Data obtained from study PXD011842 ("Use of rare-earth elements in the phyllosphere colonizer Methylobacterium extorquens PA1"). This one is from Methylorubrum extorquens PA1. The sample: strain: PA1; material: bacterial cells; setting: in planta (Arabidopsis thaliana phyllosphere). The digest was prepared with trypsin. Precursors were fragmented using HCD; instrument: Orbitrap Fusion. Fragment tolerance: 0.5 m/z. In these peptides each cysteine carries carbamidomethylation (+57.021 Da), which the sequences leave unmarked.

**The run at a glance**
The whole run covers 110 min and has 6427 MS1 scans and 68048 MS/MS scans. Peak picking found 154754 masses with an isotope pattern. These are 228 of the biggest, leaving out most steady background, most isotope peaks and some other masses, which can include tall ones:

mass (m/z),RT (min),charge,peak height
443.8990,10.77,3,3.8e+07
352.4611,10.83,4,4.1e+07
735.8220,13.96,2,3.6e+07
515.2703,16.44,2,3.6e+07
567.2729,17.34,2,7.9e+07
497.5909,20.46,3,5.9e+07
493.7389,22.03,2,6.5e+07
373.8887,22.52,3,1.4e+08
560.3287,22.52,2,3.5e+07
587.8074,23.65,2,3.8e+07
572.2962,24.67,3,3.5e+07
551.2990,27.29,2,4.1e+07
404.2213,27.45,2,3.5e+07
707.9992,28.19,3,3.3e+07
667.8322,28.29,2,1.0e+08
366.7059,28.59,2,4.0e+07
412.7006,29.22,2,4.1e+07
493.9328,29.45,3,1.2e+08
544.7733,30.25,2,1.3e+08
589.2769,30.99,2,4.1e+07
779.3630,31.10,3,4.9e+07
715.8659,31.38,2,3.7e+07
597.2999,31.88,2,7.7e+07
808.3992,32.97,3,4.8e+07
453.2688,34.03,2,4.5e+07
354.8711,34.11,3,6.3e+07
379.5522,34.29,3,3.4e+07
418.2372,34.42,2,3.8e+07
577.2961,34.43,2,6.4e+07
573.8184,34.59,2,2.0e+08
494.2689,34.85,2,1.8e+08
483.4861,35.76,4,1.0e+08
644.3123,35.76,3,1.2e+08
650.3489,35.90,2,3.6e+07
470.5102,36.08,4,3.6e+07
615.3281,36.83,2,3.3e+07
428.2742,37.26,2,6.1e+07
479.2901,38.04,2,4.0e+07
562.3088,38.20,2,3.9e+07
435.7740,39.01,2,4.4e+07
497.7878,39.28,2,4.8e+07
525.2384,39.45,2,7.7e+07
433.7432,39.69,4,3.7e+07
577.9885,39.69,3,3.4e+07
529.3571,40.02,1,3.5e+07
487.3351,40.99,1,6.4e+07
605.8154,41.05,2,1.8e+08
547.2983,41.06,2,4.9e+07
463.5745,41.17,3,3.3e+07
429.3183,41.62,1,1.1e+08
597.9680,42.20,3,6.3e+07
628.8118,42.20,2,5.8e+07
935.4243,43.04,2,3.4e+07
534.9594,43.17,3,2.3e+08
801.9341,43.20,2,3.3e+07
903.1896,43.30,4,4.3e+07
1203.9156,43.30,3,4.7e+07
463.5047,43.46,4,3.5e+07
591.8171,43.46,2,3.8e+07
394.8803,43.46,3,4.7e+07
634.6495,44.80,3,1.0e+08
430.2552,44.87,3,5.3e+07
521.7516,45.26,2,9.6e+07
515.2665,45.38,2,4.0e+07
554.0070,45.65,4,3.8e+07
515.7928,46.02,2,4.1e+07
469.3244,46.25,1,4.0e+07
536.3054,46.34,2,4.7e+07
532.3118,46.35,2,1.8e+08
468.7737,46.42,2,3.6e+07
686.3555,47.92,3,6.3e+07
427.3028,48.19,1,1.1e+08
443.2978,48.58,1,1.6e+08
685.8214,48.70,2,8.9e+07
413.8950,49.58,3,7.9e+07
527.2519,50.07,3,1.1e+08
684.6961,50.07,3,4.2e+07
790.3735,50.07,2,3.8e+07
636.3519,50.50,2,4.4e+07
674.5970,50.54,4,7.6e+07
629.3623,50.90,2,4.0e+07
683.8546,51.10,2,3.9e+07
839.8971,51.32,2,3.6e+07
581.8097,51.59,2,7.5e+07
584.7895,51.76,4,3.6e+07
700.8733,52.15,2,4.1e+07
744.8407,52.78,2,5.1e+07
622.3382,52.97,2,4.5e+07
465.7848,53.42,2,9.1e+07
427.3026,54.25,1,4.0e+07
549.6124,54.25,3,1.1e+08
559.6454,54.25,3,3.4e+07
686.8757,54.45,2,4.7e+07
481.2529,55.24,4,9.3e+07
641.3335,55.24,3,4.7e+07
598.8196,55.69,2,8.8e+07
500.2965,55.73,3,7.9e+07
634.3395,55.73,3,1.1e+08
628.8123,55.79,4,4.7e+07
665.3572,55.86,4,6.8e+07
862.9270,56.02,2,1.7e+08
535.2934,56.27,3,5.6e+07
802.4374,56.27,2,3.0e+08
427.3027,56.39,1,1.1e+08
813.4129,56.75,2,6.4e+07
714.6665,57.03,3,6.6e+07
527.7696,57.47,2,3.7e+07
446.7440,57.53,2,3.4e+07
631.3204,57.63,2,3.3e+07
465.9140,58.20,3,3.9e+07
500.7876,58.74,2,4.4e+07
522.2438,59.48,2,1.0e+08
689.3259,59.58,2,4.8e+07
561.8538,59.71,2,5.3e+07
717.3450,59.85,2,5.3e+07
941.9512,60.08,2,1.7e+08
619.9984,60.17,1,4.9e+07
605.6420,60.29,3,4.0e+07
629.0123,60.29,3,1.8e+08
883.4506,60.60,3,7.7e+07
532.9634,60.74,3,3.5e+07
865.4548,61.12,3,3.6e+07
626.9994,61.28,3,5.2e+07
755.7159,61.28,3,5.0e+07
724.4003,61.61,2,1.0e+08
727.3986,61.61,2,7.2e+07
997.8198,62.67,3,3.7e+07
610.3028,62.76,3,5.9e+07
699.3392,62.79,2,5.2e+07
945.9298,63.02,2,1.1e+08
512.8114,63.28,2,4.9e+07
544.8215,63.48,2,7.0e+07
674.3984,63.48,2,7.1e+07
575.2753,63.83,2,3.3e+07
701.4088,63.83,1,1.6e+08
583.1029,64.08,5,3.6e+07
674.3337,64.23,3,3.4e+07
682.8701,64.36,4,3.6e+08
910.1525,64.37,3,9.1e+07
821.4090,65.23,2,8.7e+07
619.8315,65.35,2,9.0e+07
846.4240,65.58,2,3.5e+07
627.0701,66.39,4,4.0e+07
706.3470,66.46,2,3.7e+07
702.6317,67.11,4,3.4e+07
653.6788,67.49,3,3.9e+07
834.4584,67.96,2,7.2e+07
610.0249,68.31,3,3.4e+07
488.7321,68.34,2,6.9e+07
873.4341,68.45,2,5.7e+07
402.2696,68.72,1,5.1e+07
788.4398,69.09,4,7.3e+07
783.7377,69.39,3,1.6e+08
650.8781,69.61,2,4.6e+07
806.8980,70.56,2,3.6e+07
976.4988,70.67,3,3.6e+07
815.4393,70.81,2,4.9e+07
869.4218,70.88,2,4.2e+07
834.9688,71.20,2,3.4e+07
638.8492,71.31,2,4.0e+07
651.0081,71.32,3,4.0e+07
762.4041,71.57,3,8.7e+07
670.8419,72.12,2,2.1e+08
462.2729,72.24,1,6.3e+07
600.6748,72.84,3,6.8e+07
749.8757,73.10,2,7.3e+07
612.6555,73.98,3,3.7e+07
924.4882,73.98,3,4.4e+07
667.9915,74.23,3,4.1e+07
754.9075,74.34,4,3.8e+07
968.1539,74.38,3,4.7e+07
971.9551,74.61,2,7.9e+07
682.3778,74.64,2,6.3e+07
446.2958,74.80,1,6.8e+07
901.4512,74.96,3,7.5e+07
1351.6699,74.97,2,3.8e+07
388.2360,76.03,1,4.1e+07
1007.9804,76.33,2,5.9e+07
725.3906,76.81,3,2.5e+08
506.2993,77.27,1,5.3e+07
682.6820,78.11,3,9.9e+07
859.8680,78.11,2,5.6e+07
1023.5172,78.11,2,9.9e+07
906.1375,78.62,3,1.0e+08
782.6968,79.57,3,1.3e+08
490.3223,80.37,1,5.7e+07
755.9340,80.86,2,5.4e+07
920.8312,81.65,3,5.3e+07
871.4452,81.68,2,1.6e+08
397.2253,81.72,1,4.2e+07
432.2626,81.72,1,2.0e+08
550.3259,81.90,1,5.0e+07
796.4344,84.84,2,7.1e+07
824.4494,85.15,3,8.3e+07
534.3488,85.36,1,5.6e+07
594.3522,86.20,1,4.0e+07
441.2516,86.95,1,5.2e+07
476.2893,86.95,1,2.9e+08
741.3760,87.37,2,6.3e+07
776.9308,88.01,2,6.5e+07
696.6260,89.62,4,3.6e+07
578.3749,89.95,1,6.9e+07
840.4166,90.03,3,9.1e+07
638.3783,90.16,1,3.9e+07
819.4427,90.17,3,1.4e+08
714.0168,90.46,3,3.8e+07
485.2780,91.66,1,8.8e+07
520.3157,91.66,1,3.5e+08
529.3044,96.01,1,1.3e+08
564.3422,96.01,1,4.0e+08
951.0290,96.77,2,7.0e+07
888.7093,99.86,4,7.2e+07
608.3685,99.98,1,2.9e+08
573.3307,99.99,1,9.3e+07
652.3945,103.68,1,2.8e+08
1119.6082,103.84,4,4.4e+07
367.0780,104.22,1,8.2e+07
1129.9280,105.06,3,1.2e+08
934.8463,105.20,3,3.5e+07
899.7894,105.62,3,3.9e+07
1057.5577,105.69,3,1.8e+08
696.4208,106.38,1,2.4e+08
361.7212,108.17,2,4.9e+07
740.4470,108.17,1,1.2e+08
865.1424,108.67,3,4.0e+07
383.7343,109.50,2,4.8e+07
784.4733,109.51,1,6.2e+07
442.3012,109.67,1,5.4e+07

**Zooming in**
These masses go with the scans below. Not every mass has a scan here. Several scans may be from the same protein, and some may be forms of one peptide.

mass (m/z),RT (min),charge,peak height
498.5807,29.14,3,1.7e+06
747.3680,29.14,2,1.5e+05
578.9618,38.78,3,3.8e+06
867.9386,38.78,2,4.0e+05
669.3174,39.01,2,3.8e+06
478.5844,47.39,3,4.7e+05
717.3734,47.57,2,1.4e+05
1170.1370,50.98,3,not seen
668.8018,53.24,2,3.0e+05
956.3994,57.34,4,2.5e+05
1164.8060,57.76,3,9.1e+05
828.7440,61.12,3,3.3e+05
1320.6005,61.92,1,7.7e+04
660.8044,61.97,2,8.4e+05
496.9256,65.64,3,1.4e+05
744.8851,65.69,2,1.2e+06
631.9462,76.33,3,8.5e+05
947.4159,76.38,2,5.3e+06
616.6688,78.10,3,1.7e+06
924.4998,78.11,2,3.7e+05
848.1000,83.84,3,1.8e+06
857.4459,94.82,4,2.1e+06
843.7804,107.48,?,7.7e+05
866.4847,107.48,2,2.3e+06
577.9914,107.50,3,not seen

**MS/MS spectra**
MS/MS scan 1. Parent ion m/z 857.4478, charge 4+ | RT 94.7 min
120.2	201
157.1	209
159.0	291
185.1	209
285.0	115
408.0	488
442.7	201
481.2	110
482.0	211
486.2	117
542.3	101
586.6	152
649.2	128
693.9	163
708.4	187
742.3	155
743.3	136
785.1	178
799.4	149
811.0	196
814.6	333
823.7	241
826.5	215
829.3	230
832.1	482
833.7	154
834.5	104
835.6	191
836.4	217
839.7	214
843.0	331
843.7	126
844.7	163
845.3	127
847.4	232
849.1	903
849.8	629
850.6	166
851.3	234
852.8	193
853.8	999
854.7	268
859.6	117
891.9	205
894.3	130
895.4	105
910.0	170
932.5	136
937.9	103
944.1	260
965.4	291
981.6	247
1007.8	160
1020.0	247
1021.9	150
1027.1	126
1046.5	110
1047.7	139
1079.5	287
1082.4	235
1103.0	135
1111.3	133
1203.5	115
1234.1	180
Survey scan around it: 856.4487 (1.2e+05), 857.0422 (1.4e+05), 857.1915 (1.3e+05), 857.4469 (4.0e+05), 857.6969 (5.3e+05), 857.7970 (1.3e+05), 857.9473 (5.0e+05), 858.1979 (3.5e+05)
First choice: AIWDITGKGNDVDIVFEHPGEATFPVSTLVAK [0.90]
Protein: Alcohol dehydrogenase (adhA, Q49134, Methylorubrum extorquens)
Ions assigned:
120.2	201	F immonium
157.1	209	a(2)
159.0	291	W immonium
185.1	209	b(2)
285.0	115	?
408.0	488	y(8)^2+
442.7	201	?
481.2	110	y(9)^2+
482.0	211	?
486.2	117	b(4)
542.3	101	?
586.6	152	b(11)^2+
649.2	128	?
693.9	163	?
708.4	187	?
742.3	155	?
743.3	136	?
785.1	178	?
799.4	149	b(15)^2+
811.0	196	?
814.6	333	y(8)
823.7	241	?
826.5	215	?
829.3	230	y(23)^3+
832.1	482	?
833.7	154	?
834.5	104	?
835.6	191	?
836.4	217	?
839.7	214	?
843.0	331	?
843.7	126	?
844.7	163	?
845.3	127	?
847.4	232	?
849.1	903	?
849.8	629	?
850.6	166	?
851.3	234	?
852.8	193	?
853.8	999	?
854.7	268	?
859.6	117	?
891.9	205	?
894.3	130	?
895.4	105	?
910.0	170	y(26)^3+
932.5	136	?
937.9	103	?
944.1	260	?
965.4	291	y(18)^2+
981.6	247	?
1007.8	160	?
1020.0	247	?
1021.9	150	y(19)^2+
1027.1	126	?
1046.5	110	?
1047.7	139	?
1079.5	287	y(20)^2+
1082.4	235	?
1103.0	135	?
1111.3	133	?
1203.5	115	?
1234.1	180	?

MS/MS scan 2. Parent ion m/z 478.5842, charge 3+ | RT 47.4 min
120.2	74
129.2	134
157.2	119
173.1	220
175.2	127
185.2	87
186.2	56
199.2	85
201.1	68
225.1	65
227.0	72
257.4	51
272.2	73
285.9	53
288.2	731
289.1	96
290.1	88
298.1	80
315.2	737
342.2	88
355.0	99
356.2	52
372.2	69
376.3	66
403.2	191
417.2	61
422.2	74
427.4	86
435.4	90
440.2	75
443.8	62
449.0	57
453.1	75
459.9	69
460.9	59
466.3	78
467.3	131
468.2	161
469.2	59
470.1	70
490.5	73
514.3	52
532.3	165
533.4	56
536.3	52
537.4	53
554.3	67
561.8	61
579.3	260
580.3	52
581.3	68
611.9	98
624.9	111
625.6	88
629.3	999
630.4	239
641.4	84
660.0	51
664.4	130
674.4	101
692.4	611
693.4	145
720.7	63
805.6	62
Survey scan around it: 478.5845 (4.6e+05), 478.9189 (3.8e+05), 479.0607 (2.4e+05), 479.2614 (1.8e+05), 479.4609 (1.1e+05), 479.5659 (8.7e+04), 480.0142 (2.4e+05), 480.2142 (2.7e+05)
First choice: SHPEAGLLPEDLR [0.99]
Protein: Glutathione S-transferase N-terminal domain-containing protein (KEC54_27835, A0AAX3WF85, Methylorubrum extorquens)
Ions assigned:
120.2	74	?
129.2	134	?
157.2	119	y(1)-H2O
173.1	220	?
175.2	127	y(1)
185.2	87	?
186.2	56	?
199.2	85	?
201.1	68	?
225.1	65	b(2)
227.0	72	?
257.4	51	?
272.2	73	?
285.9	53	?
288.2	731	y(2)
289.1	96	?
290.1	88	?
298.1	80	?
315.2	737	y(5)^2+
342.2	88	?
355.0	99	?
356.2	52	?
372.2	69	?
376.3	66	?
403.2	191	y(3)
417.2	61	?
422.2	74	?
427.4	86	?
435.4	90	?
440.2	75	?
443.8	62	?
449.0	57	?
453.1	75	?
459.9	69	?
460.9	59	?
466.3	78	?
467.3	131	?
468.2	161	?
469.2	59	?
470.1	70	?
490.5	73	?
514.3	52	y(4)-H2O
532.3	165	y(4)
533.4	56	y(4) iso1
536.3	52	?
537.4	53	?
554.3	67	?
561.8	61	?
579.3	260	b(6)
580.3	52	b(6) iso1
581.3	68	?
611.9	98	?
624.9	111	?
625.6	88	?
629.3	999	y(5)
630.4	239	?
641.4	84	?
660.0	51	?
664.4	130	?
674.4	101	?
692.4	611	b(7)
693.4	145	b(7) iso1
720.7	63	?
805.6	62	b(8)

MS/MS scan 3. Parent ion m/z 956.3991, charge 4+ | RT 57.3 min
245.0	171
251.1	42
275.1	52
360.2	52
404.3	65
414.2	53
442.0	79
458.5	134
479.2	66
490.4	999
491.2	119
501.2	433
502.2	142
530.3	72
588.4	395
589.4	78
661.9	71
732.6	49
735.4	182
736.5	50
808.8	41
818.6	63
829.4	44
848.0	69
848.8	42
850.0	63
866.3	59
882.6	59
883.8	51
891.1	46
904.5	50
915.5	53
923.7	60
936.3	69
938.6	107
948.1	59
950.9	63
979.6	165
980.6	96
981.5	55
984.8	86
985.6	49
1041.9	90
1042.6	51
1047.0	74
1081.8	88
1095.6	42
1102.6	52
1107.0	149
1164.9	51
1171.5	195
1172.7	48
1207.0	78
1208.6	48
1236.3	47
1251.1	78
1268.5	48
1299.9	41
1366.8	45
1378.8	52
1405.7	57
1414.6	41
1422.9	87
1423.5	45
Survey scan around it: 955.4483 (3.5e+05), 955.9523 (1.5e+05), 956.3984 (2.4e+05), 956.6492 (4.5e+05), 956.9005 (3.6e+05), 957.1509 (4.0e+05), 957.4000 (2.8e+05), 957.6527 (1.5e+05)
First choice: WKVGDEVIVHCNQDDGDDEECNGGDPM[Oxidation]FSPTQR [0.90]
Protein: Alcohol dehydrogenase (adhA, Q49134, Methylorubrum extorquens)
Ions assigned:
245.0	171	?
251.1	42	y(4)^2+
275.1	52	?
360.2	52	?
404.3	65	y(3)
414.2	53	b(3)
442.0	79	?
458.5	134	?
479.2	66	?
490.4	999	y(8)^2+
491.2	119	?
501.2	433	y(4)
502.2	142	y(4) iso1
530.3	72	?
588.4	395	y(5)
589.4	78	y(5) iso1
661.9	71	?
732.6	49	?
735.4	182	y(6)
736.5	50	y(6) iso1
808.8	41	?
818.6	63	?
829.4	44	?
848.0	69	?
848.8	42	?
850.0	63	?
866.3	59	?
882.6	59	y(7)
883.8	51	?
891.1	46	?
904.5	50	?
915.5	53	?
923.7	60	?
936.3	69	?
938.6	107	?
948.1	59	?
950.9	63	?
979.6	165	y(8)
980.6	96	y(8) iso1
981.5	55	?
984.8	86	b(17)^2+
985.6	49	?
1041.9	90	b(18)^2+
1042.6	51	?
1047.0	74	?
1081.8	88	?
1095.6	42	?
1102.6	52	?
1107.0	149	?
1164.9	51	?
1171.5	195	?
1172.7	48	?
1207.0	78	?
1208.6	48	y(11)
1236.3	47	?
1251.1	78	?
1268.5	48	?
1299.9	41	?
1366.8	45	?
1378.8	52	?
1405.7	57	?
1414.6	41	?
1422.9	87	b(25)^2+
1423.5	45	?

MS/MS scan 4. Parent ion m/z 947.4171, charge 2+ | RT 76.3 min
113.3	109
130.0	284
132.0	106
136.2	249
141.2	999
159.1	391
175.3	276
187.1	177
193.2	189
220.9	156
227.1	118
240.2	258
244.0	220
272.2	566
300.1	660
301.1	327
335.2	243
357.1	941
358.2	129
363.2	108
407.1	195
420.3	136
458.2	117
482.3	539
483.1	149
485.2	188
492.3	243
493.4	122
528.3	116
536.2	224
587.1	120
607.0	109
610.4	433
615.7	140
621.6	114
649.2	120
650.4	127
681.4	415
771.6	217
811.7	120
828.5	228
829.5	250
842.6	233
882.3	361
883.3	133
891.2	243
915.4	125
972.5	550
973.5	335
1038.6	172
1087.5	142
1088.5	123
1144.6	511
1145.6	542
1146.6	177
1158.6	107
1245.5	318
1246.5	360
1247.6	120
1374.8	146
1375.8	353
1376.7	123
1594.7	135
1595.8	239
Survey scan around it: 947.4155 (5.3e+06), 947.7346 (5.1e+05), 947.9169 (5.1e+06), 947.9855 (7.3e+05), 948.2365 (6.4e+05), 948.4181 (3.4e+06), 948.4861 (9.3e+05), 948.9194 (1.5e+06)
First choice: IWGYETGDGSFAQFCR [0.99]
Protein: Alcohol dehydrogenase (adhA, Q49134, Methylorubrum extorquens)
Ions assigned:
113.3	109	?
130.0	284	?
132.0	106	?
136.2	249	Y immonium
141.2	999	?
159.1	391	W immonium
175.3	276	y(1)
187.1	177	?
193.2	189	?
220.9	156	?
227.1	118	?
240.2	258	?
244.0	220	?
272.2	566	a(2)
300.1	660	b(2)
301.1	327	?
335.2	243	y(2)
357.1	941	b(3)
358.2	129	b(3) iso1
363.2	108	?
407.1	195	?
420.3	136	?
458.2	117	?
482.3	539	y(3)
483.1	149	y(3) iso1
485.2	188	?
492.3	243	a(4)
493.4	122	?
528.3	116	?
536.2	224	?
587.1	120	?
607.0	109	?
610.4	433	y(4)
615.7	140	?
621.6	114	?
649.2	120	b(5)
650.4	127	?
681.4	415	y(5)
771.6	217	?
811.7	120	?
828.5	228	y(6)
829.5	250	?
842.6	233	?
882.3	361	?
883.3	133	?
891.2	243	y(15)^2+
915.4	125	y(7)
972.5	550	y(8)
973.5	335	y(8) iso1
1038.6	172	?
1087.5	142	y(9)
1088.5	123	y(9) iso1
1144.6	511	y(10)
1145.6	542	?
1146.6	177	?
1158.6	107	?
1245.5	318	y(11)
1246.5	360	?
1247.6	120	?
1374.8	146	y(12)
1375.8	353	?
1376.7	123	?
1594.7	135	y(14)
1595.8	239	?

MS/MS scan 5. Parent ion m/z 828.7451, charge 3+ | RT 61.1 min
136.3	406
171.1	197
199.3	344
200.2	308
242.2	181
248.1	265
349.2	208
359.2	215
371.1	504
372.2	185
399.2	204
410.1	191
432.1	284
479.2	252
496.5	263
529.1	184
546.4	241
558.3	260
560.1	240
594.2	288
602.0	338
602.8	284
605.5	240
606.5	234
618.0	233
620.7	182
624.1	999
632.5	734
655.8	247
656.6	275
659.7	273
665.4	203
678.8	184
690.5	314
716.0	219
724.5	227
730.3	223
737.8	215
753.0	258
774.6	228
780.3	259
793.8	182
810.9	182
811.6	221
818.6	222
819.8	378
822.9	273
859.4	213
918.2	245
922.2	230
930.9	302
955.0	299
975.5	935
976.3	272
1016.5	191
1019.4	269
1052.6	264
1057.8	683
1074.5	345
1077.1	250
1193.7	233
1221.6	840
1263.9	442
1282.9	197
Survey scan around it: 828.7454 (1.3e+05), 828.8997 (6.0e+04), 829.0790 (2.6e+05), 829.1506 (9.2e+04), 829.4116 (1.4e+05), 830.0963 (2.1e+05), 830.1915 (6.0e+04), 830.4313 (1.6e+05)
First choice: RVDPCMSEVFPWDKIPAAHTK [0.99]
Protein: Alcohol dehydrogenase (adhA, Q49134, Methylorubrum extorquens)
Ions assigned:
136.3	406	?
171.1	197	?
199.3	344	?
200.2	308	?
242.2	181	?
248.1	265	y(2)
349.2	208	?
359.2	215	?
371.1	504	b(3)
372.2	185	b(3) iso1
399.2	204	?
410.1	191	?
432.1	284	?
479.2	252	?
496.5	263	?
529.1	184	?
546.4	241	?
558.3	260	?
560.1	240	?
594.2	288	?
602.0	338	?
602.8	284	?
605.5	240	?
606.5	234	?
618.0	233	?
620.7	182	?
624.1	999	?
632.5	734	y(11)^2+
655.8	247	?
656.6	275	?
659.7	273	?
665.4	203	?
678.8	184	?
690.5	314	?
716.0	219	?
724.5	227	?
730.3	223	?
737.8	215	?
753.0	258	b(12)^2+
774.6	228	?
780.3	259	b(20)^3+
793.8	182	?
810.9	182	?
811.6	221	?
818.6	222	?
819.8	378	y(14)^2+
822.9	273	precursor-H2O^3+
859.4	213	?
918.2	245	?
922.2	230	?
930.9	302	b(15)^2+
955.0	299	?
975.5	935	b(8)
976.3	272	b(8) iso1
1016.5	191	?
1019.4	269	?
1052.6	264	?
1057.8	683	y(18)^2+
1074.5	345	b(9)
1077.1	250	?
1193.7	233	?
1221.6	840	b(10)
1263.9	442	y(11)
1282.9	197	?

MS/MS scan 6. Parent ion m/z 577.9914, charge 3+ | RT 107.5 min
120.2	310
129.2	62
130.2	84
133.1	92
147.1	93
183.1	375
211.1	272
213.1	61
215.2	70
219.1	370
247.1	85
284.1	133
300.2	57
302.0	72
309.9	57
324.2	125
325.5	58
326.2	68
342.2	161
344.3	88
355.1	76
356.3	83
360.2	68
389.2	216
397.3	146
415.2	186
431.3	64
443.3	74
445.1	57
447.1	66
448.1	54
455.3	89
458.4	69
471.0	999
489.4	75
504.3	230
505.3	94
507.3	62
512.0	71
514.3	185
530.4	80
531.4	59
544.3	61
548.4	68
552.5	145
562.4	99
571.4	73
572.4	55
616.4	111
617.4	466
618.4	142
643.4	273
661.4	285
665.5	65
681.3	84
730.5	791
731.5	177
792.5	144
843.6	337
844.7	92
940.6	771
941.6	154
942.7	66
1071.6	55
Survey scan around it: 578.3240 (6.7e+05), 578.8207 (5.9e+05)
First choice: FVAETLMPLILDLEK [0.99]
Protein: Tryptophan synthase beta chain (trpB, B7L1H4, Methylorubrum extorquens)
Ions assigned:
120.2	310	F immonium
129.2	62	y(1)-H2O
130.2	84	?
133.1	92	?
147.1	93	y(1)
183.1	375	?
211.1	272	?
213.1	61	?
215.2	70	?
219.1	370	a(2)
247.1	85	b(2)
284.1	133	?
300.2	57	b(3)-H2O
302.0	72	?
309.9	57	?
324.2	125	?
325.5	58	?
326.2	68	?
342.2	161	?
344.3	88	?
355.1	76	?
356.3	83	?
360.2	68	?
389.2	216	y(3)
397.3	146	?
415.2	186	?
431.3	64	?
443.3	74	?
445.1	57	?
447.1	66	?
448.1	54	?
455.3	89	?
458.4	69	?
471.0	999	y(8)^2+
489.4	75	?
504.3	230	y(4)
505.3	94	y(4) iso1
507.3	62	?
512.0	71	?
514.3	185	?
530.4	80	b(5)-H2O
531.4	59	?
544.3	61	?
548.4	68	b(5)
552.5	145	?
562.4	99	?
571.4	73	?
572.4	55	?
616.4	111	?
617.4	466	y(5)
618.4	142	y(5) iso1
643.4	273	b(6)-H2O or y(11)^2+
661.4	285	b(6)
665.5	65	?
681.3	84	?
730.5	791	y(6)
731.5	177	y(6) iso1
792.5	144	b(7)
843.6	337	y(7)
844.7	92	y(7) iso1
940.6	771	y(8)
941.6	154	y(8) iso1
942.7	66	?
1071.6	55	y(9)

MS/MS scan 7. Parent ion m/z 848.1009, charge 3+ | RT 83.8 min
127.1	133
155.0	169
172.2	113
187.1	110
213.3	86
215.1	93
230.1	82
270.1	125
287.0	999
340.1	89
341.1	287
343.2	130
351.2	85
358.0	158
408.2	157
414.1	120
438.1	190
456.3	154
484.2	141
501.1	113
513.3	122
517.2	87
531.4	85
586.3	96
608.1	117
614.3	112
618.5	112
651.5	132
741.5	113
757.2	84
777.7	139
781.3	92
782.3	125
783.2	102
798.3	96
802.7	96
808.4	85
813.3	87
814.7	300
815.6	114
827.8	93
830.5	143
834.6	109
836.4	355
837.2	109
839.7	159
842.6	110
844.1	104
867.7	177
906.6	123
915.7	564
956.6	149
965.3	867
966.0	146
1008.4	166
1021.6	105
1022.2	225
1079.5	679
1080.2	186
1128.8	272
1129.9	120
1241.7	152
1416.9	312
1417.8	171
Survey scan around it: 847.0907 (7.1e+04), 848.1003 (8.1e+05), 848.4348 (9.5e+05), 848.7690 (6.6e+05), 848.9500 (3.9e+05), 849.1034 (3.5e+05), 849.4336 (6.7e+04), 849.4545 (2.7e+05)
Compared with scan 1, the neutral mass is about 884.48 Da lighter. Shared peaks include that scan's y(8), y(18)^2+, y(19)^2+ and y(20)^2+.
First choice: GNDVDIVFEHPGEATFPVSTLVAK [0.90]
Protein: Alcohol dehydrogenase (adhA, Q49134, Methylorubrum extorquens)
Ions assigned:
127.1	133	?
155.0	169	?
172.2	113	b(2)
187.1	110	?
213.3	86	?
215.1	93	?
230.1	82	?
270.1	125	b(3)-NH3
287.0	999	b(3)
340.1	89	?
341.1	287	?
343.2	130	?
351.2	85	?
358.0	158	?
408.2	157	?
414.1	120	?
438.1	190	?
456.3	154	?
484.2	141	b(5)-NH3
501.1	113	b(5)
513.3	122	?
517.2	87	?
531.4	85	y(5)
586.3	96	?
608.1	117	?
614.3	112	b(6)
618.5	112	y(6)
651.5	132	?
741.5	113	?
757.2	84	?
777.7	139	y(15)^2+
781.3	92	?
782.3	125	?
783.2	102	?
798.3	96	?
802.7	96	?
808.4	85	?
813.3	87	?
814.7	300	y(8)
815.6	114	y(8) iso1
827.8	93	?
830.5	143	?
834.6	109	?
836.4	355	?
837.2	109	?
839.7	159	?
842.6	110	?
844.1	104	?
867.7	177	?
906.6	123	?
915.7	564	y(17)^2+
956.6	149	?
965.3	867	y(18)^2+
966.0	146	?
1008.4	166	?
1021.6	105	y(19)^2+
1022.2	225	?
1079.5	679	y(20)^2+
1080.2	186	?
1128.8	272	y(21)^2+
1129.9	120	?
1241.7	152	?
1416.9	312	y(14)
1417.8	171	y(14) iso1

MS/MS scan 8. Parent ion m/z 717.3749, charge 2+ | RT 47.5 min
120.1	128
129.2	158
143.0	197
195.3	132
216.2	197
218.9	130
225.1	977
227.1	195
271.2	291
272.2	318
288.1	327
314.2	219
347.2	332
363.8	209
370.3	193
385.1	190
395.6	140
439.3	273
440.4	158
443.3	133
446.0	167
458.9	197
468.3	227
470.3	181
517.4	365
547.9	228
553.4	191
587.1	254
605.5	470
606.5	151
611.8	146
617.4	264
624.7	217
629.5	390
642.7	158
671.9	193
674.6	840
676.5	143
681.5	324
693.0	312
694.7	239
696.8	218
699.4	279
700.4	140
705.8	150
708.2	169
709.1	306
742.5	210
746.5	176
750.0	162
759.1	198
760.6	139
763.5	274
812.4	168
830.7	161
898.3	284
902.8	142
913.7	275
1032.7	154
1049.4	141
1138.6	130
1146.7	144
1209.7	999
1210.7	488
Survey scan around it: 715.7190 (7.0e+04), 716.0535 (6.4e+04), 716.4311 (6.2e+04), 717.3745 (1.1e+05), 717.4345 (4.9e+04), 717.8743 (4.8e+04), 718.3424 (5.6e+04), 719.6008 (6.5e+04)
The same neutral mass as scan 2, in a different charge state and at about the same time. Shared peaks include that scan's b(2), y(2) and y(5).
First choice: SHPEAGLLPEDLR [0.90]
Protein: Glutathione S-transferase N-terminal domain-containing protein (KEC54_27835, A0AAX3WF85, Methylorubrum extorquens)
Ions assigned:
120.1	128	?
129.2	158	?
143.0	197	?
195.3	132	?
216.2	197	?
218.9	130	?
225.1	977	b(2)
227.1	195	?
271.2	291	y(2)-NH3
272.2	318	?
288.1	327	y(2)
314.2	219	?
347.2	332	?
363.8	209	?
370.3	193	?
385.1	190	?
395.6	140	?
439.3	273	?
440.4	158	?
443.3	133	?
446.0	167	?
458.9	197	?
468.3	227	?
470.3	181	?
517.4	365	?
547.9	228	?
553.4	191	?
587.1	254	?
605.5	470	y(11)^2+
606.5	151	?
611.8	146	?
617.4	264	?
624.7	217	?
629.5	390	y(5)
642.7	158	?
671.9	193	?
674.6	840	?
676.5	143	?
681.5	324	?
693.0	312	?
694.7	239	?
696.8	218	?
699.4	279	?
700.4	140	?
705.8	150	?
708.2	169	precursor-H2O^2+
709.1	306	?
742.5	210	y(6)
746.5	176	?
750.0	162	?
759.1	198	?
760.6	139	?
763.5	274	?
812.4	168	?
830.7	161	?
898.3	284	?
902.8	142	?
913.7	275	?
1032.7	154	?
1049.4	141	?
1138.6	130	?
1146.7	144	b(11)
1209.7	999	y(11)
1210.7	488	y(11) iso1

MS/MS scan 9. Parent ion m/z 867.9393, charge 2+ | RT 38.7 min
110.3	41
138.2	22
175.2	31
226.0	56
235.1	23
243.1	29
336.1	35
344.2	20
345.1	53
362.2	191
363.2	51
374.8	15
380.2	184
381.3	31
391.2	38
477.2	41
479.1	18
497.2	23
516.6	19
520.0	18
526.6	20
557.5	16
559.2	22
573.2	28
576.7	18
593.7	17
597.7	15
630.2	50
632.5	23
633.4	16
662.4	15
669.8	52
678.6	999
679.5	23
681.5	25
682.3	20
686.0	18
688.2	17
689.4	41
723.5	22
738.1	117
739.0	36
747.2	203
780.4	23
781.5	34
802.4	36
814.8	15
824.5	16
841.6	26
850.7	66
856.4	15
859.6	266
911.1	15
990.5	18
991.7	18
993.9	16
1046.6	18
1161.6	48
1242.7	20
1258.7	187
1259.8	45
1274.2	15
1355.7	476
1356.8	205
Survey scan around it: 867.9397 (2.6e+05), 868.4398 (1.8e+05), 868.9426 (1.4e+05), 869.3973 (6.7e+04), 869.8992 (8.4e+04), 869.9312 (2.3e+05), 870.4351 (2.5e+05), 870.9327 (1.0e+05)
First choice: NQHPPGNMAVLVNSTR [0.99]
Protein: Alcohol dehydrogenase (adhA, Q49134, Methylorubrum extorquens)
Ions assigned:
110.3	41	?
138.2	22	?
175.2	31	y(1)
226.0	56	b(2)-NH3
235.1	23	?
243.1	29	b(2)
336.1	35	?
344.2	20	?
345.1	53	?
362.2	191	b(3)-H2O
363.2	51	?
374.8	15	?
380.2	184	b(3)
381.3	31	b(3) iso1
391.2	38	?
477.2	41	?
479.1	18	?
497.2	23	?
516.6	19	?
520.0	18	?
526.6	20	?
557.5	16	?
559.2	22	?
573.2	28	?
576.7	18	?
593.7	17	?
597.7	15	?
630.2	50	?
632.5	23	?
633.4	16	?
662.4	15	?
669.8	52	?
678.6	999	y(13)^2+
679.5	23	?
681.5	25	?
682.3	20	?
686.0	18	?
688.2	17	?
689.4	41	y(6)
723.5	22	?
738.1	117	y(14)-H2O^2+
739.0	36	?
747.2	203	y(14)^2+
780.4	23	?
781.5	34	?
802.4	36	?
814.8	15	?
824.5	16	?
841.6	26	y(8)-H2O
850.7	66	?
856.4	15	?
859.6	266	?
911.1	15	?
990.5	18	?
991.7	18	?
993.9	16	?
1046.6	18	?
1161.6	48	y(11)
1242.7	20	?
1258.7	187	y(12) or b(12)
1259.8	45	?
1274.2	15	?
1355.7	476	y(13)
1356.8	205	y(13) iso1

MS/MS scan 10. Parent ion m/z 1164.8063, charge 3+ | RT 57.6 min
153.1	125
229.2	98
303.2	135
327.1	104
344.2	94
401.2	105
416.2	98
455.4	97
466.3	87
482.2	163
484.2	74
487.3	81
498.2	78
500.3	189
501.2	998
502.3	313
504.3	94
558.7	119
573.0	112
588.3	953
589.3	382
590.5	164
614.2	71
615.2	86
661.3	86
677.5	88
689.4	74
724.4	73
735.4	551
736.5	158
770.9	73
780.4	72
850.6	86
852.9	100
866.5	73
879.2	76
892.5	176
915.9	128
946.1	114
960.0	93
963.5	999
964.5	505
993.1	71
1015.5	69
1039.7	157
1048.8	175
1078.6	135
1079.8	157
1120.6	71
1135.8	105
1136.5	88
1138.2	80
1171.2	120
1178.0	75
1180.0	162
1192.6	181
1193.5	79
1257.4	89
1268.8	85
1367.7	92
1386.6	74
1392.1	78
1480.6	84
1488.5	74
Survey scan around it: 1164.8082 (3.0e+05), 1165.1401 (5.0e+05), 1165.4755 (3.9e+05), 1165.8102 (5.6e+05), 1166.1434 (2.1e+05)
Relative to scan 3, the neutral mass is about 330.17 Da lighter. The peaks in common include scan 3's y(4), y(5) and y(6).
First choice: VGDEVIVHCNQDDGDDEECNGGDPMFSPTQR [0.90]
Protein: Alcohol dehydrogenase (adhA, Q49134, Methylorubrum extorquens)
Ions assigned:
153.1	125	?
229.2	98	?
303.2	135	y(2)
327.1	104	?
344.2	94	?
401.2	105	b(4)
416.2	98	?
455.4	97	?
466.3	87	?
482.2	163	b(5)-H2O or y(8)^2+
484.2	74	y(4)-NH3
487.3	81	?
498.2	78	?
500.3	189	b(5)
501.2	998	y(4)
502.3	313	y(4) iso1
504.3	94	?
558.7	119	?
573.0	112	?
588.3	953	y(5)
589.3	382	y(5) iso1
590.5	164	?
614.2	71	?
615.2	86	?
661.3	86	?
677.5	88	?
689.4	74	?
724.4	73	?
735.4	551	y(6)
736.5	158	y(6) iso1
770.9	73	?
780.4	72	?
850.6	86	?
852.9	100	?
866.5	73	y(7)
879.2	76	?
892.5	176	?
915.9	128	?
946.1	114	?
960.0	93	?
963.5	999	y(8)
964.5	505	y(8) iso1
993.1	71	?
1015.5	69	?
1039.7	157	?
1048.8	175	?
1078.6	135	y(9)
1079.8	157	?
1120.6	71	?
1135.8	105	?
1136.5	88	?
1138.2	80	?
1171.2	120	?
1178.0	75	?
1180.0	162	?
1192.6	181	y(11)
1193.5	79	y(11) iso1
1257.4	89	?
1268.8	85	?
1367.7	92	?
1386.6	74	?
1392.1	78	?
1480.6	84	?
1488.5	74	?

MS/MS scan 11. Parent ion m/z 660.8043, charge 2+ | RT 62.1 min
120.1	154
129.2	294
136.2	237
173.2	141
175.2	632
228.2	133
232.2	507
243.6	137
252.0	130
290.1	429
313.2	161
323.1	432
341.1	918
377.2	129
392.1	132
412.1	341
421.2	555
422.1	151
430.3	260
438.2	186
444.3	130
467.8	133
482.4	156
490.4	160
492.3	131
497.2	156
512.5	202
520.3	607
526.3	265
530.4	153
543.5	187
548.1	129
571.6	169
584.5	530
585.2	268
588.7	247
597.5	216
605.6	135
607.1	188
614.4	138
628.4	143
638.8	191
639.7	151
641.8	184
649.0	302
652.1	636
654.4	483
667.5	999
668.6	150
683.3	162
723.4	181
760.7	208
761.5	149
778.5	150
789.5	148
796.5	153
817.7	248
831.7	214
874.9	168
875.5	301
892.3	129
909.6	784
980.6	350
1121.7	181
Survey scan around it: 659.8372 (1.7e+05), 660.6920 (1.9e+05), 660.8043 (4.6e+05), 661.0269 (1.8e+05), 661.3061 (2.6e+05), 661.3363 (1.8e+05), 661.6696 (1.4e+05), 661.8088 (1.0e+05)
First choice: [Gln->pyro-Glu]-QASAANQFVMDR [0.99]
Protein: Alcohol dehydrogenase (adhA, Q49134, Methylorubrum extorquens)
Ions assigned:
120.1	154	F immonium
129.2	294	?
136.2	237	?
173.2	141	?
175.2	632	y(1)
228.2	133	?
232.2	507	?
243.6	137	?
252.0	130	b(3)-H2O
290.1	429	y(2)
313.2	161	a(4)
323.1	432	b(4)-H2O
341.1	918	b(4)
377.2	129	?
392.1	132	?
412.1	341	b(5)
421.2	555	y(3)
422.1	151	y(3) iso1
430.3	260	?
438.2	186	?
444.3	130	?
467.8	133	?
482.4	156	?
490.4	160	?
492.3	131	?
497.2	156	?
512.5	202	?
520.3	607	y(4)
526.3	265	b(6)
530.4	153	?
543.5	187	?
548.1	129	?
571.6	169	?
584.5	530	?
585.2	268	?
588.7	247	?
597.5	216	?
605.6	135	y(11)^2+
607.1	188	?
614.4	138	?
628.4	143	?
638.8	191	?
639.7	151	?
641.8	184	?
649.0	302	?
652.1	636	precursor-H2O^2+
654.4	483	b(7)
667.5	999	y(5)
668.6	150	y(5) iso1
683.3	162	?
723.4	181	?
760.7	208	?
761.5	149	?
778.5	150	?
789.5	148	?
796.5	153	?
817.7	248	?
831.7	214	?
874.9	168	?
875.5	301	?
892.3	129	?
909.6	784	y(7)
980.6	350	y(8)
1121.7	181	?

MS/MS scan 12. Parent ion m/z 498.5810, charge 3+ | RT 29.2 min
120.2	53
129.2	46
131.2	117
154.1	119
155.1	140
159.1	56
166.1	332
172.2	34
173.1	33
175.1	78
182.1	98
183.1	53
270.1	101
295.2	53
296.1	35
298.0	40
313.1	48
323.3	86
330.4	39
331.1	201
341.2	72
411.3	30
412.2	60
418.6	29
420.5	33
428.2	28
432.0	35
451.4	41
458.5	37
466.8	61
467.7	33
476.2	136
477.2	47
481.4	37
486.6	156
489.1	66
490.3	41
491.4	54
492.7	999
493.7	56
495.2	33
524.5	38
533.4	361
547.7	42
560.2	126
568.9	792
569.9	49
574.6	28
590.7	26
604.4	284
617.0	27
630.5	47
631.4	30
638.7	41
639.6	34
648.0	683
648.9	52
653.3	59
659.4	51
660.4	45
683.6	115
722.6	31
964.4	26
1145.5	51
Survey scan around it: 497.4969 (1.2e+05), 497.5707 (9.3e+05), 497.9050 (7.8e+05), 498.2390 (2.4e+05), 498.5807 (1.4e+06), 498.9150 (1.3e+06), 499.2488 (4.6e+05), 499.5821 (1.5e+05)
First choice: QASAANQFVMDRR [0.99]
Protein: Alcohol dehydrogenase (adhA, Q49134, Methylorubrum extorquens)
Ions assigned:
120.2	53	F immonium
129.2	46	?
131.2	117	?
154.1	119	?
155.1	140	?
159.1	56	?
166.1	332	y(2)^2+
172.2	34	a(2)
173.1	33	?
175.1	78	y(1)
182.1	98	b(2)-H2O
183.1	53	?
270.1	101	b(3)-NH3
295.2	53	?
296.1	35	?
298.0	40	?
313.1	48	?
323.3	86	?
330.4	39	?
331.1	201	y(2)
341.2	72	b(4)-NH3
411.3	30	b(5)-H2O
412.2	60	?
418.6	29	?
420.5	33	?
428.2	28	y(3)-H2O
432.0	35	?
451.4	41	?
458.5	37	?
466.8	61	?
467.7	33	?
476.2	136	y(7)^2+
477.2	47	?
481.4	37	?
486.6	156	?
489.1	66	?
490.3	41	?
491.4	54	?
492.7	999	precursor-H2O^3+
493.7	56	?
495.2	33	?
524.5	38	?
533.4	361	y(8)^2+
547.7	42	?
560.2	126	?
568.9	792	y(9)^2+
569.9	49	?
574.6	28	?
590.7	26	?
604.4	284	y(10)^2+
617.0	27	?
630.5	47	?
631.4	30	?
638.7	41	?
639.6	34	?
648.0	683	y(11)^2+
648.9	52	?
653.3	59	b(7)-H2O
659.4	51	y(5)-NH3
660.4	45	?
683.6	115	y(12)^2+
722.6	31	?
964.4	26	?
1145.5	51	b(11)-H2O

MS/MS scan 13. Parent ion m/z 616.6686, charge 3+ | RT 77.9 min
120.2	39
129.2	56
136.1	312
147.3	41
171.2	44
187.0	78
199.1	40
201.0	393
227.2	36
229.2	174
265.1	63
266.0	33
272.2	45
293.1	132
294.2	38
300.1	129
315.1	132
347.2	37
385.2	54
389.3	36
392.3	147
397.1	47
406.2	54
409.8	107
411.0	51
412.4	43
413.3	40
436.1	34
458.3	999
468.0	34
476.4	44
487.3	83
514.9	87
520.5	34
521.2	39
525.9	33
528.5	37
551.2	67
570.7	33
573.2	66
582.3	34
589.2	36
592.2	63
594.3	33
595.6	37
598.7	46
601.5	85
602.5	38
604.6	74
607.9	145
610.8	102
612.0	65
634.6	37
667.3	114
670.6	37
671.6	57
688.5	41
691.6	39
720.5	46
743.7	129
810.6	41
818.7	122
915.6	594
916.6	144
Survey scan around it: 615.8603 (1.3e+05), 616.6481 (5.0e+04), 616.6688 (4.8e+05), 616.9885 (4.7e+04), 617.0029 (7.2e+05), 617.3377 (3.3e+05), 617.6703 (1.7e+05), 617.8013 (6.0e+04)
First choice: DLYELGEIPPLGHVPAK [0.99]
Protein: Alcohol dehydrogenase (adhA, Q49134, Methylorubrum extorquens)
Ions assigned:
120.2	39	?
129.2	56	?
136.1	312	Y immonium
147.3	41	?
171.2	44	?
187.0	78	?
199.1	40	?
201.0	393	a(2)
227.2	36	?
229.2	174	b(2)
265.1	63	?
266.0	33	?
272.2	45	?
293.1	132	?
294.2	38	?
300.1	129	?
315.1	132	y(3)
347.2	37	?
385.2	54	?
389.3	36	?
392.3	147	b(3)
397.1	47	?
406.2	54	?
409.8	107	y(8)^2+
411.0	51	?
412.4	43	?
413.3	40	?
436.1	34	?
458.3	999	y(9)^2+
468.0	34	?
476.4	44	?
487.3	83	?
514.9	87	y(10)^2+
520.5	34	?
521.2	39	b(4)
525.9	33	?
528.5	37	?
551.2	67	y(5)
570.7	33	?
573.2	66	?
582.3	34	?
589.2	36	?
592.2	63	?
594.3	33	?
595.6	37	?
598.7	46	?
601.5	85	?
602.5	38	?
604.6	74	?
607.9	145	y(12)^2+
610.8	102	precursor-H2O^3+
612.0	65	?
634.6	37	?
667.3	114	?
670.6	37	?
671.6	57	?
688.5	41	?
691.6	39	?
720.5	46	?
743.7	129	?
810.6	41	y(15)^2+
818.7	122	y(8)
915.6	594	y(9)
916.6	144	y(9) iso1

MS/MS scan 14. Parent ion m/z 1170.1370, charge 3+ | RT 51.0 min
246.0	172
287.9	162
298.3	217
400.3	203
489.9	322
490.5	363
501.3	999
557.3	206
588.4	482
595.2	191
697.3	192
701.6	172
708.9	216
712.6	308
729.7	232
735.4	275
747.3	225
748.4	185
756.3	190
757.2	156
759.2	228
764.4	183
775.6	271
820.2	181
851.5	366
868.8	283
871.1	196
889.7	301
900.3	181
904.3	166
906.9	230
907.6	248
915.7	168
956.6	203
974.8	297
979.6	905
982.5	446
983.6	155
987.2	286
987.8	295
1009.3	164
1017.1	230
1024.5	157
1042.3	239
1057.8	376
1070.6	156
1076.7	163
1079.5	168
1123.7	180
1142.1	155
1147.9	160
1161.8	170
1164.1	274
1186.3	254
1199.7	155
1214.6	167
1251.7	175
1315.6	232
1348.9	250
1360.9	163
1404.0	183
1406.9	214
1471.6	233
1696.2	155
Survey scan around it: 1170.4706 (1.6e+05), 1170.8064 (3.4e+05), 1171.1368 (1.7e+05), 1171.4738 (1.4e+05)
Relative to scan 10, this peptide measures about 15.99 Da heavier. Shared peaks include scan 10's y(4), y(5) and y(6). Moved by the same mass: that scan's y(8) to 979.6.
First choice: VGDEVIVHCNQDDGDDEECNGGDPM[Oxidation]FSPTQR [0.90]
Protein: Alcohol dehydrogenase (adhA, Q49134, Methylorubrum extorquens)
Ions assigned:
246.0	172	?
287.9	162	?
298.3	217	?
400.3	203	?
489.9	322	?
490.5	363	y(8)^2+
501.3	999	y(4)
557.3	206	?
588.4	482	y(5)
595.2	191	?
697.3	192	?
701.6	172	?
708.9	216	?
712.6	308	b(7)
729.7	232	?
735.4	275	y(6)
747.3	225	?
748.4	185	?
756.3	190	?
757.2	156	?
759.2	228	?
764.4	183	?
775.6	271	?
820.2	181	?
851.5	366	?
868.8	283	?
871.1	196	y(15)^2+
889.7	301	?
900.3	181	?
904.3	166	?
906.9	230	?
907.6	248	?
915.7	168	?
956.6	203	?
974.8	297	?
979.6	905	y(8)
982.5	446	?
983.6	155	?
987.2	286	?
987.8	295	?
1009.3	164	?
1017.1	230	?
1024.5	157	?
1042.3	239	?
1057.8	376	?
1070.6	156	?
1076.7	163	?
1079.5	168	?
1123.7	180	b(10)
1142.1	155	b(20)-H2O^2+
1147.9	160	?
1161.8	170	?
1164.1	274	?
1186.3	254	?
1199.7	155	?
1214.6	167	?
1251.7	175	b(11)
1315.6	232	?
1348.9	250	?
1360.9	163	?
1404.0	183	?
1406.9	214	?
1471.6	233	?
1696.2	155	?

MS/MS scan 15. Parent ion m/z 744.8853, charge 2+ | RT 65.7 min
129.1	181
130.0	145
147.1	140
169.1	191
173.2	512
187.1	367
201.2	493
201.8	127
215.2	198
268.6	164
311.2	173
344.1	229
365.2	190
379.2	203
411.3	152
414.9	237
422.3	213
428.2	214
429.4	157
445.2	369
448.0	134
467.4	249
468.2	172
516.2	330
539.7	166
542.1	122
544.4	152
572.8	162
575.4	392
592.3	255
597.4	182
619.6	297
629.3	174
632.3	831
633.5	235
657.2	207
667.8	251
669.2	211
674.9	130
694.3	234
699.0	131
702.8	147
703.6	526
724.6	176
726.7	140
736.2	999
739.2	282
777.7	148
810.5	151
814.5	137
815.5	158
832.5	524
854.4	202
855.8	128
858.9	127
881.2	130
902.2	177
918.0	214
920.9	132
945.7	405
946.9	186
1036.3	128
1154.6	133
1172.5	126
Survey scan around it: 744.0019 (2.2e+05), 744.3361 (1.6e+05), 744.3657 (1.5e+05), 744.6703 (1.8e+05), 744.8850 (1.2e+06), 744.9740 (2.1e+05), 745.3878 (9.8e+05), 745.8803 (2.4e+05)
First choice: TVEDVIEAGPLKAM[Oxidation] [0.99]
Protein: Alcohol dehydrogenase (adhA, Q49134, Methylorubrum extorquens)
Ions assigned:
129.1	181	?
130.0	145	?
147.1	140	?
169.1	191	?
173.2	512	a(2)
187.1	367	?
201.2	493	b(2)
201.8	127	?
215.2	198	?
268.6	164	?
311.2	173	?
344.1	229	?
365.2	190	y(3)
379.2	203	?
411.3	152	?
414.9	237	?
422.3	213	?
428.2	214	?
429.4	157	?
445.2	369	b(4)
448.0	134	?
467.4	249	?
468.2	172	?
516.2	330	a(5)
539.7	166	?
542.1	122	?
544.4	152	b(5)
572.8	162	?
575.4	392	y(5)
592.3	255	?
597.4	182	?
619.6	297	?
629.3	174	a(6)
632.3	831	y(6)
633.5	235	y(6) iso1
657.2	207	?
667.8	251	?
669.2	211	?
674.9	130	?
694.3	234	?
699.0	131	?
702.8	147	?
703.6	526	y(7)
724.6	176	?
726.7	140	?
736.2	999	precursor-H2O^2+
739.2	282	?
777.7	148	?
810.5	151	?
814.5	137	y(8)-H2O
815.5	158	?
832.5	524	y(8)
854.4	202	?
855.8	128	?
858.9	127	?
881.2	130	?
902.2	177	?
918.0	214	?
920.9	132	?
945.7	405	y(9)
946.9	186	?
1036.3	128	?
1154.6	133	?
1172.5	126	?

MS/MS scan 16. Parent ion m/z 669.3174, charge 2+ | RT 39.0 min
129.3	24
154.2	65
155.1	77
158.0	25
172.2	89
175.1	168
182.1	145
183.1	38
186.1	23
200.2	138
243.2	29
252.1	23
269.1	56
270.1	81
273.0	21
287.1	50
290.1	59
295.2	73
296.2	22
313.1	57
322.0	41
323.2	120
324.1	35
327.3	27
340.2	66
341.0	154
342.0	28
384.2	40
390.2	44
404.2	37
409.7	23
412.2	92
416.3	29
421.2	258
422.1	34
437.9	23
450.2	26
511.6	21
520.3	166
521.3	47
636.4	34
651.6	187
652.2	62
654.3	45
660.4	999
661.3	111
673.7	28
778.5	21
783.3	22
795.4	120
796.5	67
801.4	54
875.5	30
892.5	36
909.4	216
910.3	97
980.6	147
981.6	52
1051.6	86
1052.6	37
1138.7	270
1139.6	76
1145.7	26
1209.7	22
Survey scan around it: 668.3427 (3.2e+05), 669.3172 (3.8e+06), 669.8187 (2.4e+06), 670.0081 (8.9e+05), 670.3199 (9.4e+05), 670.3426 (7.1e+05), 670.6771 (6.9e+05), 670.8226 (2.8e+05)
Against scan 11, this peptide measures about 17.03 Da heavier. Shared peaks include scan 11's y(1), y(2), y(3), y(4), y(7) and y(8).
First choice: QASAANQFVMDR [0.99]
Protein: Alcohol dehydrogenase (adhA, Q49134, Methylorubrum extorquens)
Ions assigned:
129.3	24	?
154.2	65	?
155.1	77	?
158.0	25	?
172.2	89	a(2)
175.1	168	y(1)
182.1	145	b(2)-H2O
183.1	38	?
186.1	23	?
200.2	138	b(2)
243.2	29	?
252.1	23	?
269.1	56	?
270.1	81	b(3)-NH3
273.0	21	?
287.1	50	b(3)
290.1	59	y(2)
295.2	73	?
296.2	22	?
313.1	57	?
322.0	41	?
323.2	120	?
324.1	35	?
327.3	27	?
340.2	66	b(4)-H2O
341.0	154	b(4)-NH3
342.0	28	?
384.2	40	?
390.2	44	?
404.2	37	y(3)-NH3
409.7	23	?
412.2	92	b(5)-NH3
416.3	29	?
421.2	258	y(3)
422.1	34	y(3) iso1
437.9	23	?
450.2	26	?
511.6	21	?
520.3	166	y(4)
521.3	47	y(4) iso1
636.4	34	?
651.6	187	?
652.2	62	?
654.3	45	b(7)-NH3
660.4	999	precursor-H2O^2+
661.3	111	?
673.7	28	?
778.5	21	y(6)-NH3
783.3	22	?
795.4	120	y(6)
796.5	67	y(6) iso1
801.4	54	b(8)-NH3
875.5	30	?
892.5	36	y(7)-NH3
909.4	216	y(7)
910.3	97	y(7) iso1
980.6	147	y(8)
981.6	52	y(8) iso1
1051.6	86	y(9)
1052.6	37	y(9) iso1
1138.7	270	y(10)
1139.6	76	y(10) iso1
1145.7	26	b(11)-H2O
1209.7	22	y(11)

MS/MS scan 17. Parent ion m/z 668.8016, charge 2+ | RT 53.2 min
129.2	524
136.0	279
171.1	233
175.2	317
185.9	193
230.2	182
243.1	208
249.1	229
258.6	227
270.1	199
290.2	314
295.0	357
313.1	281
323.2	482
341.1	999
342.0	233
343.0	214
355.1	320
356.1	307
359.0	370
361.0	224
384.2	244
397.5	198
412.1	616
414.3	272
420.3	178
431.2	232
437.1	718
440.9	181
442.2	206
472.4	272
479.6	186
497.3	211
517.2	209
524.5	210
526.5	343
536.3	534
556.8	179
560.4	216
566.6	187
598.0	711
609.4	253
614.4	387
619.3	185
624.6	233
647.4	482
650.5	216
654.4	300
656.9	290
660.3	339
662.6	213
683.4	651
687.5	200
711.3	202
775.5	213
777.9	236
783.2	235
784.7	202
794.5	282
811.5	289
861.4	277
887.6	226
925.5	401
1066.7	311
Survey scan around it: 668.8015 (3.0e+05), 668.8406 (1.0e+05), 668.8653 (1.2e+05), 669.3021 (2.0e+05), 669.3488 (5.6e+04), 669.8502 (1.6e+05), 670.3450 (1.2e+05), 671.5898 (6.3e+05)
Compared with scan 11, this peptide measures about 15.99 Da heavier. The peaks in common include scan 11's b(4), b(7), y(1) and y(2). Shifted by that mass: scan 11's y(4) to 536.3, y(5) to 683.4, y(7) to 925.5.
First choice: [Gln->pyro-Glu]-QASAANQFVM[Oxidation]DR [0.99]
Protein: Alcohol dehydrogenase (adhA, Q49134, Methylorubrum extorquens)
Ions assigned:
129.2	524	?
136.0	279	?
171.1	233	?
175.2	317	y(1)
185.9	193	?
230.2	182	?
243.1	208	?
249.1	229	?
258.6	227	?
270.1	199	b(3)
290.2	314	y(2)
295.0	357	?
313.1	281	a(4)
323.2	482	b(4)-H2O
341.1	999	b(4)
342.0	233	?
343.0	214	?
355.1	320	?
356.1	307	?
359.0	370	?
361.0	224	?
384.2	244	a(5)
397.5	198	?
412.1	616	?
414.3	272	?
420.3	178	?
431.2	232	?
437.1	718	?
440.9	181	?
442.2	206	?
472.4	272	?
479.6	186	?
497.3	211	?
517.2	209	?
524.5	210	?
526.5	343	?
536.3	534	y(4)
556.8	179	?
560.4	216	?
566.6	187	?
598.0	711	?
609.4	253	?
614.4	387	?
619.3	185	?
624.6	233	?
647.4	482	?
650.5	216	?
654.4	300	b(7)
656.9	290	?
660.3	339	?
662.6	213	?
683.4	651	y(5)
687.5	200	?
711.3	202	?
775.5	213	?
777.9	236	?
783.2	235	?
784.7	202	?
794.5	282	?
811.5	289	y(6)
861.4	277	?
887.6	226	?
925.5	401	y(7)
1066.7	311	?

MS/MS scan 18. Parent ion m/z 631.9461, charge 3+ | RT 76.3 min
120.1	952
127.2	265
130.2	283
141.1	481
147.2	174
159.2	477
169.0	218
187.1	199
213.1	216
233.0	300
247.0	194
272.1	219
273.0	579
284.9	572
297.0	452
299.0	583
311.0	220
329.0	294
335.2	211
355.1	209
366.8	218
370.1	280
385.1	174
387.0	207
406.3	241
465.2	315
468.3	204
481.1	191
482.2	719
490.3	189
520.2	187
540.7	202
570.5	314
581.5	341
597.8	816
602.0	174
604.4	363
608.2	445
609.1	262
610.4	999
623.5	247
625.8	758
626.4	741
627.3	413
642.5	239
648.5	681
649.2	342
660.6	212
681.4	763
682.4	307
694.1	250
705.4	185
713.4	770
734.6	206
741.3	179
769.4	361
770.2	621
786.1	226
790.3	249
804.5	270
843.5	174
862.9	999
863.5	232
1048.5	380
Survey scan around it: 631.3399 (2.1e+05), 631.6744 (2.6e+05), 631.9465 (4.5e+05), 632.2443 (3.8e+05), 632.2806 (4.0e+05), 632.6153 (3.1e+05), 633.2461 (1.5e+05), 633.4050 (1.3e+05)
Same neutral mass as scan 4, at another charge and at about the same time. The peaks in common include that scan's b(5), y(2), y(3), y(4) and y(5).
First choice: IWGYETGDGSFAQFCR [0.90]
Protein: Alcohol dehydrogenase (adhA, Q49134, Methylorubrum extorquens)
Ions assigned:
120.1	952	F immonium
127.2	265	?
130.2	283	?
141.1	481	?
147.2	174	?
159.2	477	W immonium
169.0	218	?
187.1	199	?
213.1	216	?
233.0	300	?
247.0	194	?
272.1	219	a(2)
273.0	579	?
284.9	572	?
297.0	452	?
299.0	583	?
311.0	220	?
329.0	294	?
335.2	211	y(2)
355.1	209	?
366.8	218	?
370.1	280	?
385.1	174	?
387.0	207	?
406.3	241	?
465.2	315	?
468.3	204	?
481.1	191	?
482.2	719	y(3)
490.3	189	b(9)^2+
520.2	187	b(4)
540.7	202	?
570.5	314	?
581.5	341	?
597.8	816	?
602.0	174	?
604.4	363	?
608.2	445	?
609.1	262	?
610.4	999	y(4)
623.5	247	y(11)^2+
625.8	758	?
626.4	741	precursor-H2O^3+
627.3	413	?
642.5	239	?
648.5	681	?
649.2	342	b(5)
660.6	212	?
681.4	763	y(5)
682.4	307	y(5) iso1
694.1	250	?
705.4	185	?
713.4	770	?
734.6	206	?
741.3	179	?
769.4	361	y(13)^2+
770.2	621	?
786.1	226	?
790.3	249	?
804.5	270	?
843.5	174	?
862.9	999	?
863.5	232	?
1048.5	380	?

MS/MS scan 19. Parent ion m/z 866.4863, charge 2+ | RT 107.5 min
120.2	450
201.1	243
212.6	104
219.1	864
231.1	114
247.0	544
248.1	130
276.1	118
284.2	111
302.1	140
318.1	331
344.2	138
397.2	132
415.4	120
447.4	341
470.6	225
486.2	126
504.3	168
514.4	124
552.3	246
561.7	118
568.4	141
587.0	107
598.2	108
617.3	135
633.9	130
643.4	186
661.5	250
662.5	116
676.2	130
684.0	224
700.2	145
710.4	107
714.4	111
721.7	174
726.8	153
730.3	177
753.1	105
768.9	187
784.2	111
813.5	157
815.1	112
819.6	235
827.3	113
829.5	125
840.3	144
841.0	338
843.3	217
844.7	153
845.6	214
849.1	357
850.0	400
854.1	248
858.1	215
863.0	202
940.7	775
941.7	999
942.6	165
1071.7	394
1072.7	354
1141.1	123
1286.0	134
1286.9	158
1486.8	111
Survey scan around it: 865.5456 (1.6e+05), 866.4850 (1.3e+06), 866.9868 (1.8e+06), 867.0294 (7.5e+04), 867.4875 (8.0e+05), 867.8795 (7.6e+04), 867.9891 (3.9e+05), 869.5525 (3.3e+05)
Same neutral mass as scan 6, in a different charge state and at about the same time. Recurring here: scan 6's b(2), b(6), y(4), y(5), y(8) and y(9).
First choice: FVAETLMPLILDLEK [0.99]
Protein: Tryptophan synthase beta chain (trpB, B7L1H4, Methylorubrum extorquens)
Ions assigned:
120.2	450	?
201.1	243	?
212.6	104	?
219.1	864	a(2)
231.1	114	?
247.0	544	b(2)
248.1	130	?
276.1	118	?
284.2	111	?
302.1	140	?
318.1	331	b(3)
344.2	138	?
397.2	132	?
415.4	120	?
447.4	341	b(4)
470.6	225	?
486.2	126	?
504.3	168	y(4)
514.4	124	?
552.3	246	?
561.7	118	?
568.4	141	?
587.0	107	?
598.2	108	?
617.3	135	y(5)
633.9	130	?
643.4	186	b(6)-H2O
661.5	250	b(6)
662.5	116	b(6) iso1
676.2	130	?
684.0	224	?
700.2	145	?
710.4	107	?
714.4	111	?
721.7	174	?
726.8	153	?
730.3	177	?
753.1	105	?
768.9	187	?
784.2	111	y(14)-H2O^2+
813.5	157	?
815.1	112	?
819.6	235	?
827.3	113	?
829.5	125	?
840.3	144	?
841.0	338	?
843.3	217	?
844.7	153	?
845.6	214	?
849.1	357	?
850.0	400	?
854.1	248	?
858.1	215	?
863.0	202	?
940.7	775	y(8)
941.7	999	?
942.6	165	?
1071.7	394	y(9)
1072.7	354	?
1141.1	123	?
1286.0	134	y(11)
1286.9	158	?
1486.8	111	?

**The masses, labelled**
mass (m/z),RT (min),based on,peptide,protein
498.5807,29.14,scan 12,QASAANQFVMDRR,adhA
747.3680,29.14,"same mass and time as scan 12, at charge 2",QASAANQFVMDRR,adhA
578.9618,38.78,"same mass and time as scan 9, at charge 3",NQHPPGNMAVLVNSTR,adhA
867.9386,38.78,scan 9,NQHPPGNMAVLVNSTR,adhA
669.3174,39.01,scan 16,QASAANQFVMDR,adhA
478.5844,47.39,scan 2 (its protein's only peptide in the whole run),SHPEAGLLPEDLR,Glutathione S-transferase N-terminal domain-containing protein (A0AAX3WF85) (rests on one peptide)
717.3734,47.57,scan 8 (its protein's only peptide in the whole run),SHPEAGLLPEDLR,Glutathione S-transferase N-terminal domain-containing protein (A0AAX3WF85) (rests on one peptide)
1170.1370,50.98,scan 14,VGDEVIVHCNQDDGDDEECNGGDPM[Oxidation]FSPTQR,adhA
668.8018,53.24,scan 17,[Gln->pyro-Glu]-QASAANQFVM[Oxidation]DR,adhA
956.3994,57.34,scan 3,WKVGDEVIVHCNQDDGDDEECNGGDPM[Oxidation]FSPTQR,adhA
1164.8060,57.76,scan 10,VGDEVIVHCNQDDGDDEECNGGDPMFSPTQR,adhA
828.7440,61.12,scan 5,RVDPCMSEVFPWDKIPAAHTK,adhA
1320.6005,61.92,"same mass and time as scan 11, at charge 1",[Gln->pyro-Glu]-QASAANQFVMDR,adhA
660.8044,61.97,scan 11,[Gln->pyro-Glu]-QASAANQFVMDR,adhA
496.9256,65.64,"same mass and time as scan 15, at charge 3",TVEDVIEAGPLKAM[Oxidation],adhA
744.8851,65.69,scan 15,TVEDVIEAGPLKAM[Oxidation],adhA
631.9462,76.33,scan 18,IWGYETGDGSFAQFCR,adhA
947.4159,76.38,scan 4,IWGYETGDGSFAQFCR,adhA
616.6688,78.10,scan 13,DLYELGEIPPLGHVPAK,adhA
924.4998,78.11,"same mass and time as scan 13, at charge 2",DLYELGEIPPLGHVPAK,adhA
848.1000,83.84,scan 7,GNDVDIVFEHPGEATFPVSTLVAK,adhA
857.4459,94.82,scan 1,AIWDITGKGNDVDIVFEHPGEATFPVSTLVAK,adhA
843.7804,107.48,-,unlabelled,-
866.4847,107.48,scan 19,FVAETLMPLILDLEK,trpB
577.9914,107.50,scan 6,FVAETLMPLILDLEK,trpB

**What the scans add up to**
- Scans 1, 3, 4, 5, 7, 9, 10, 11, 12, 13, 14, 15, 16, 17 and 18: 11 peptides of Alcohol dehydrogenase (adhA, Q49134, Methylorubrum extorquens). These scans cover residues 18-34, 120-168, 292-323, 363-395, 399-414 and 419-432 of its 432 residues.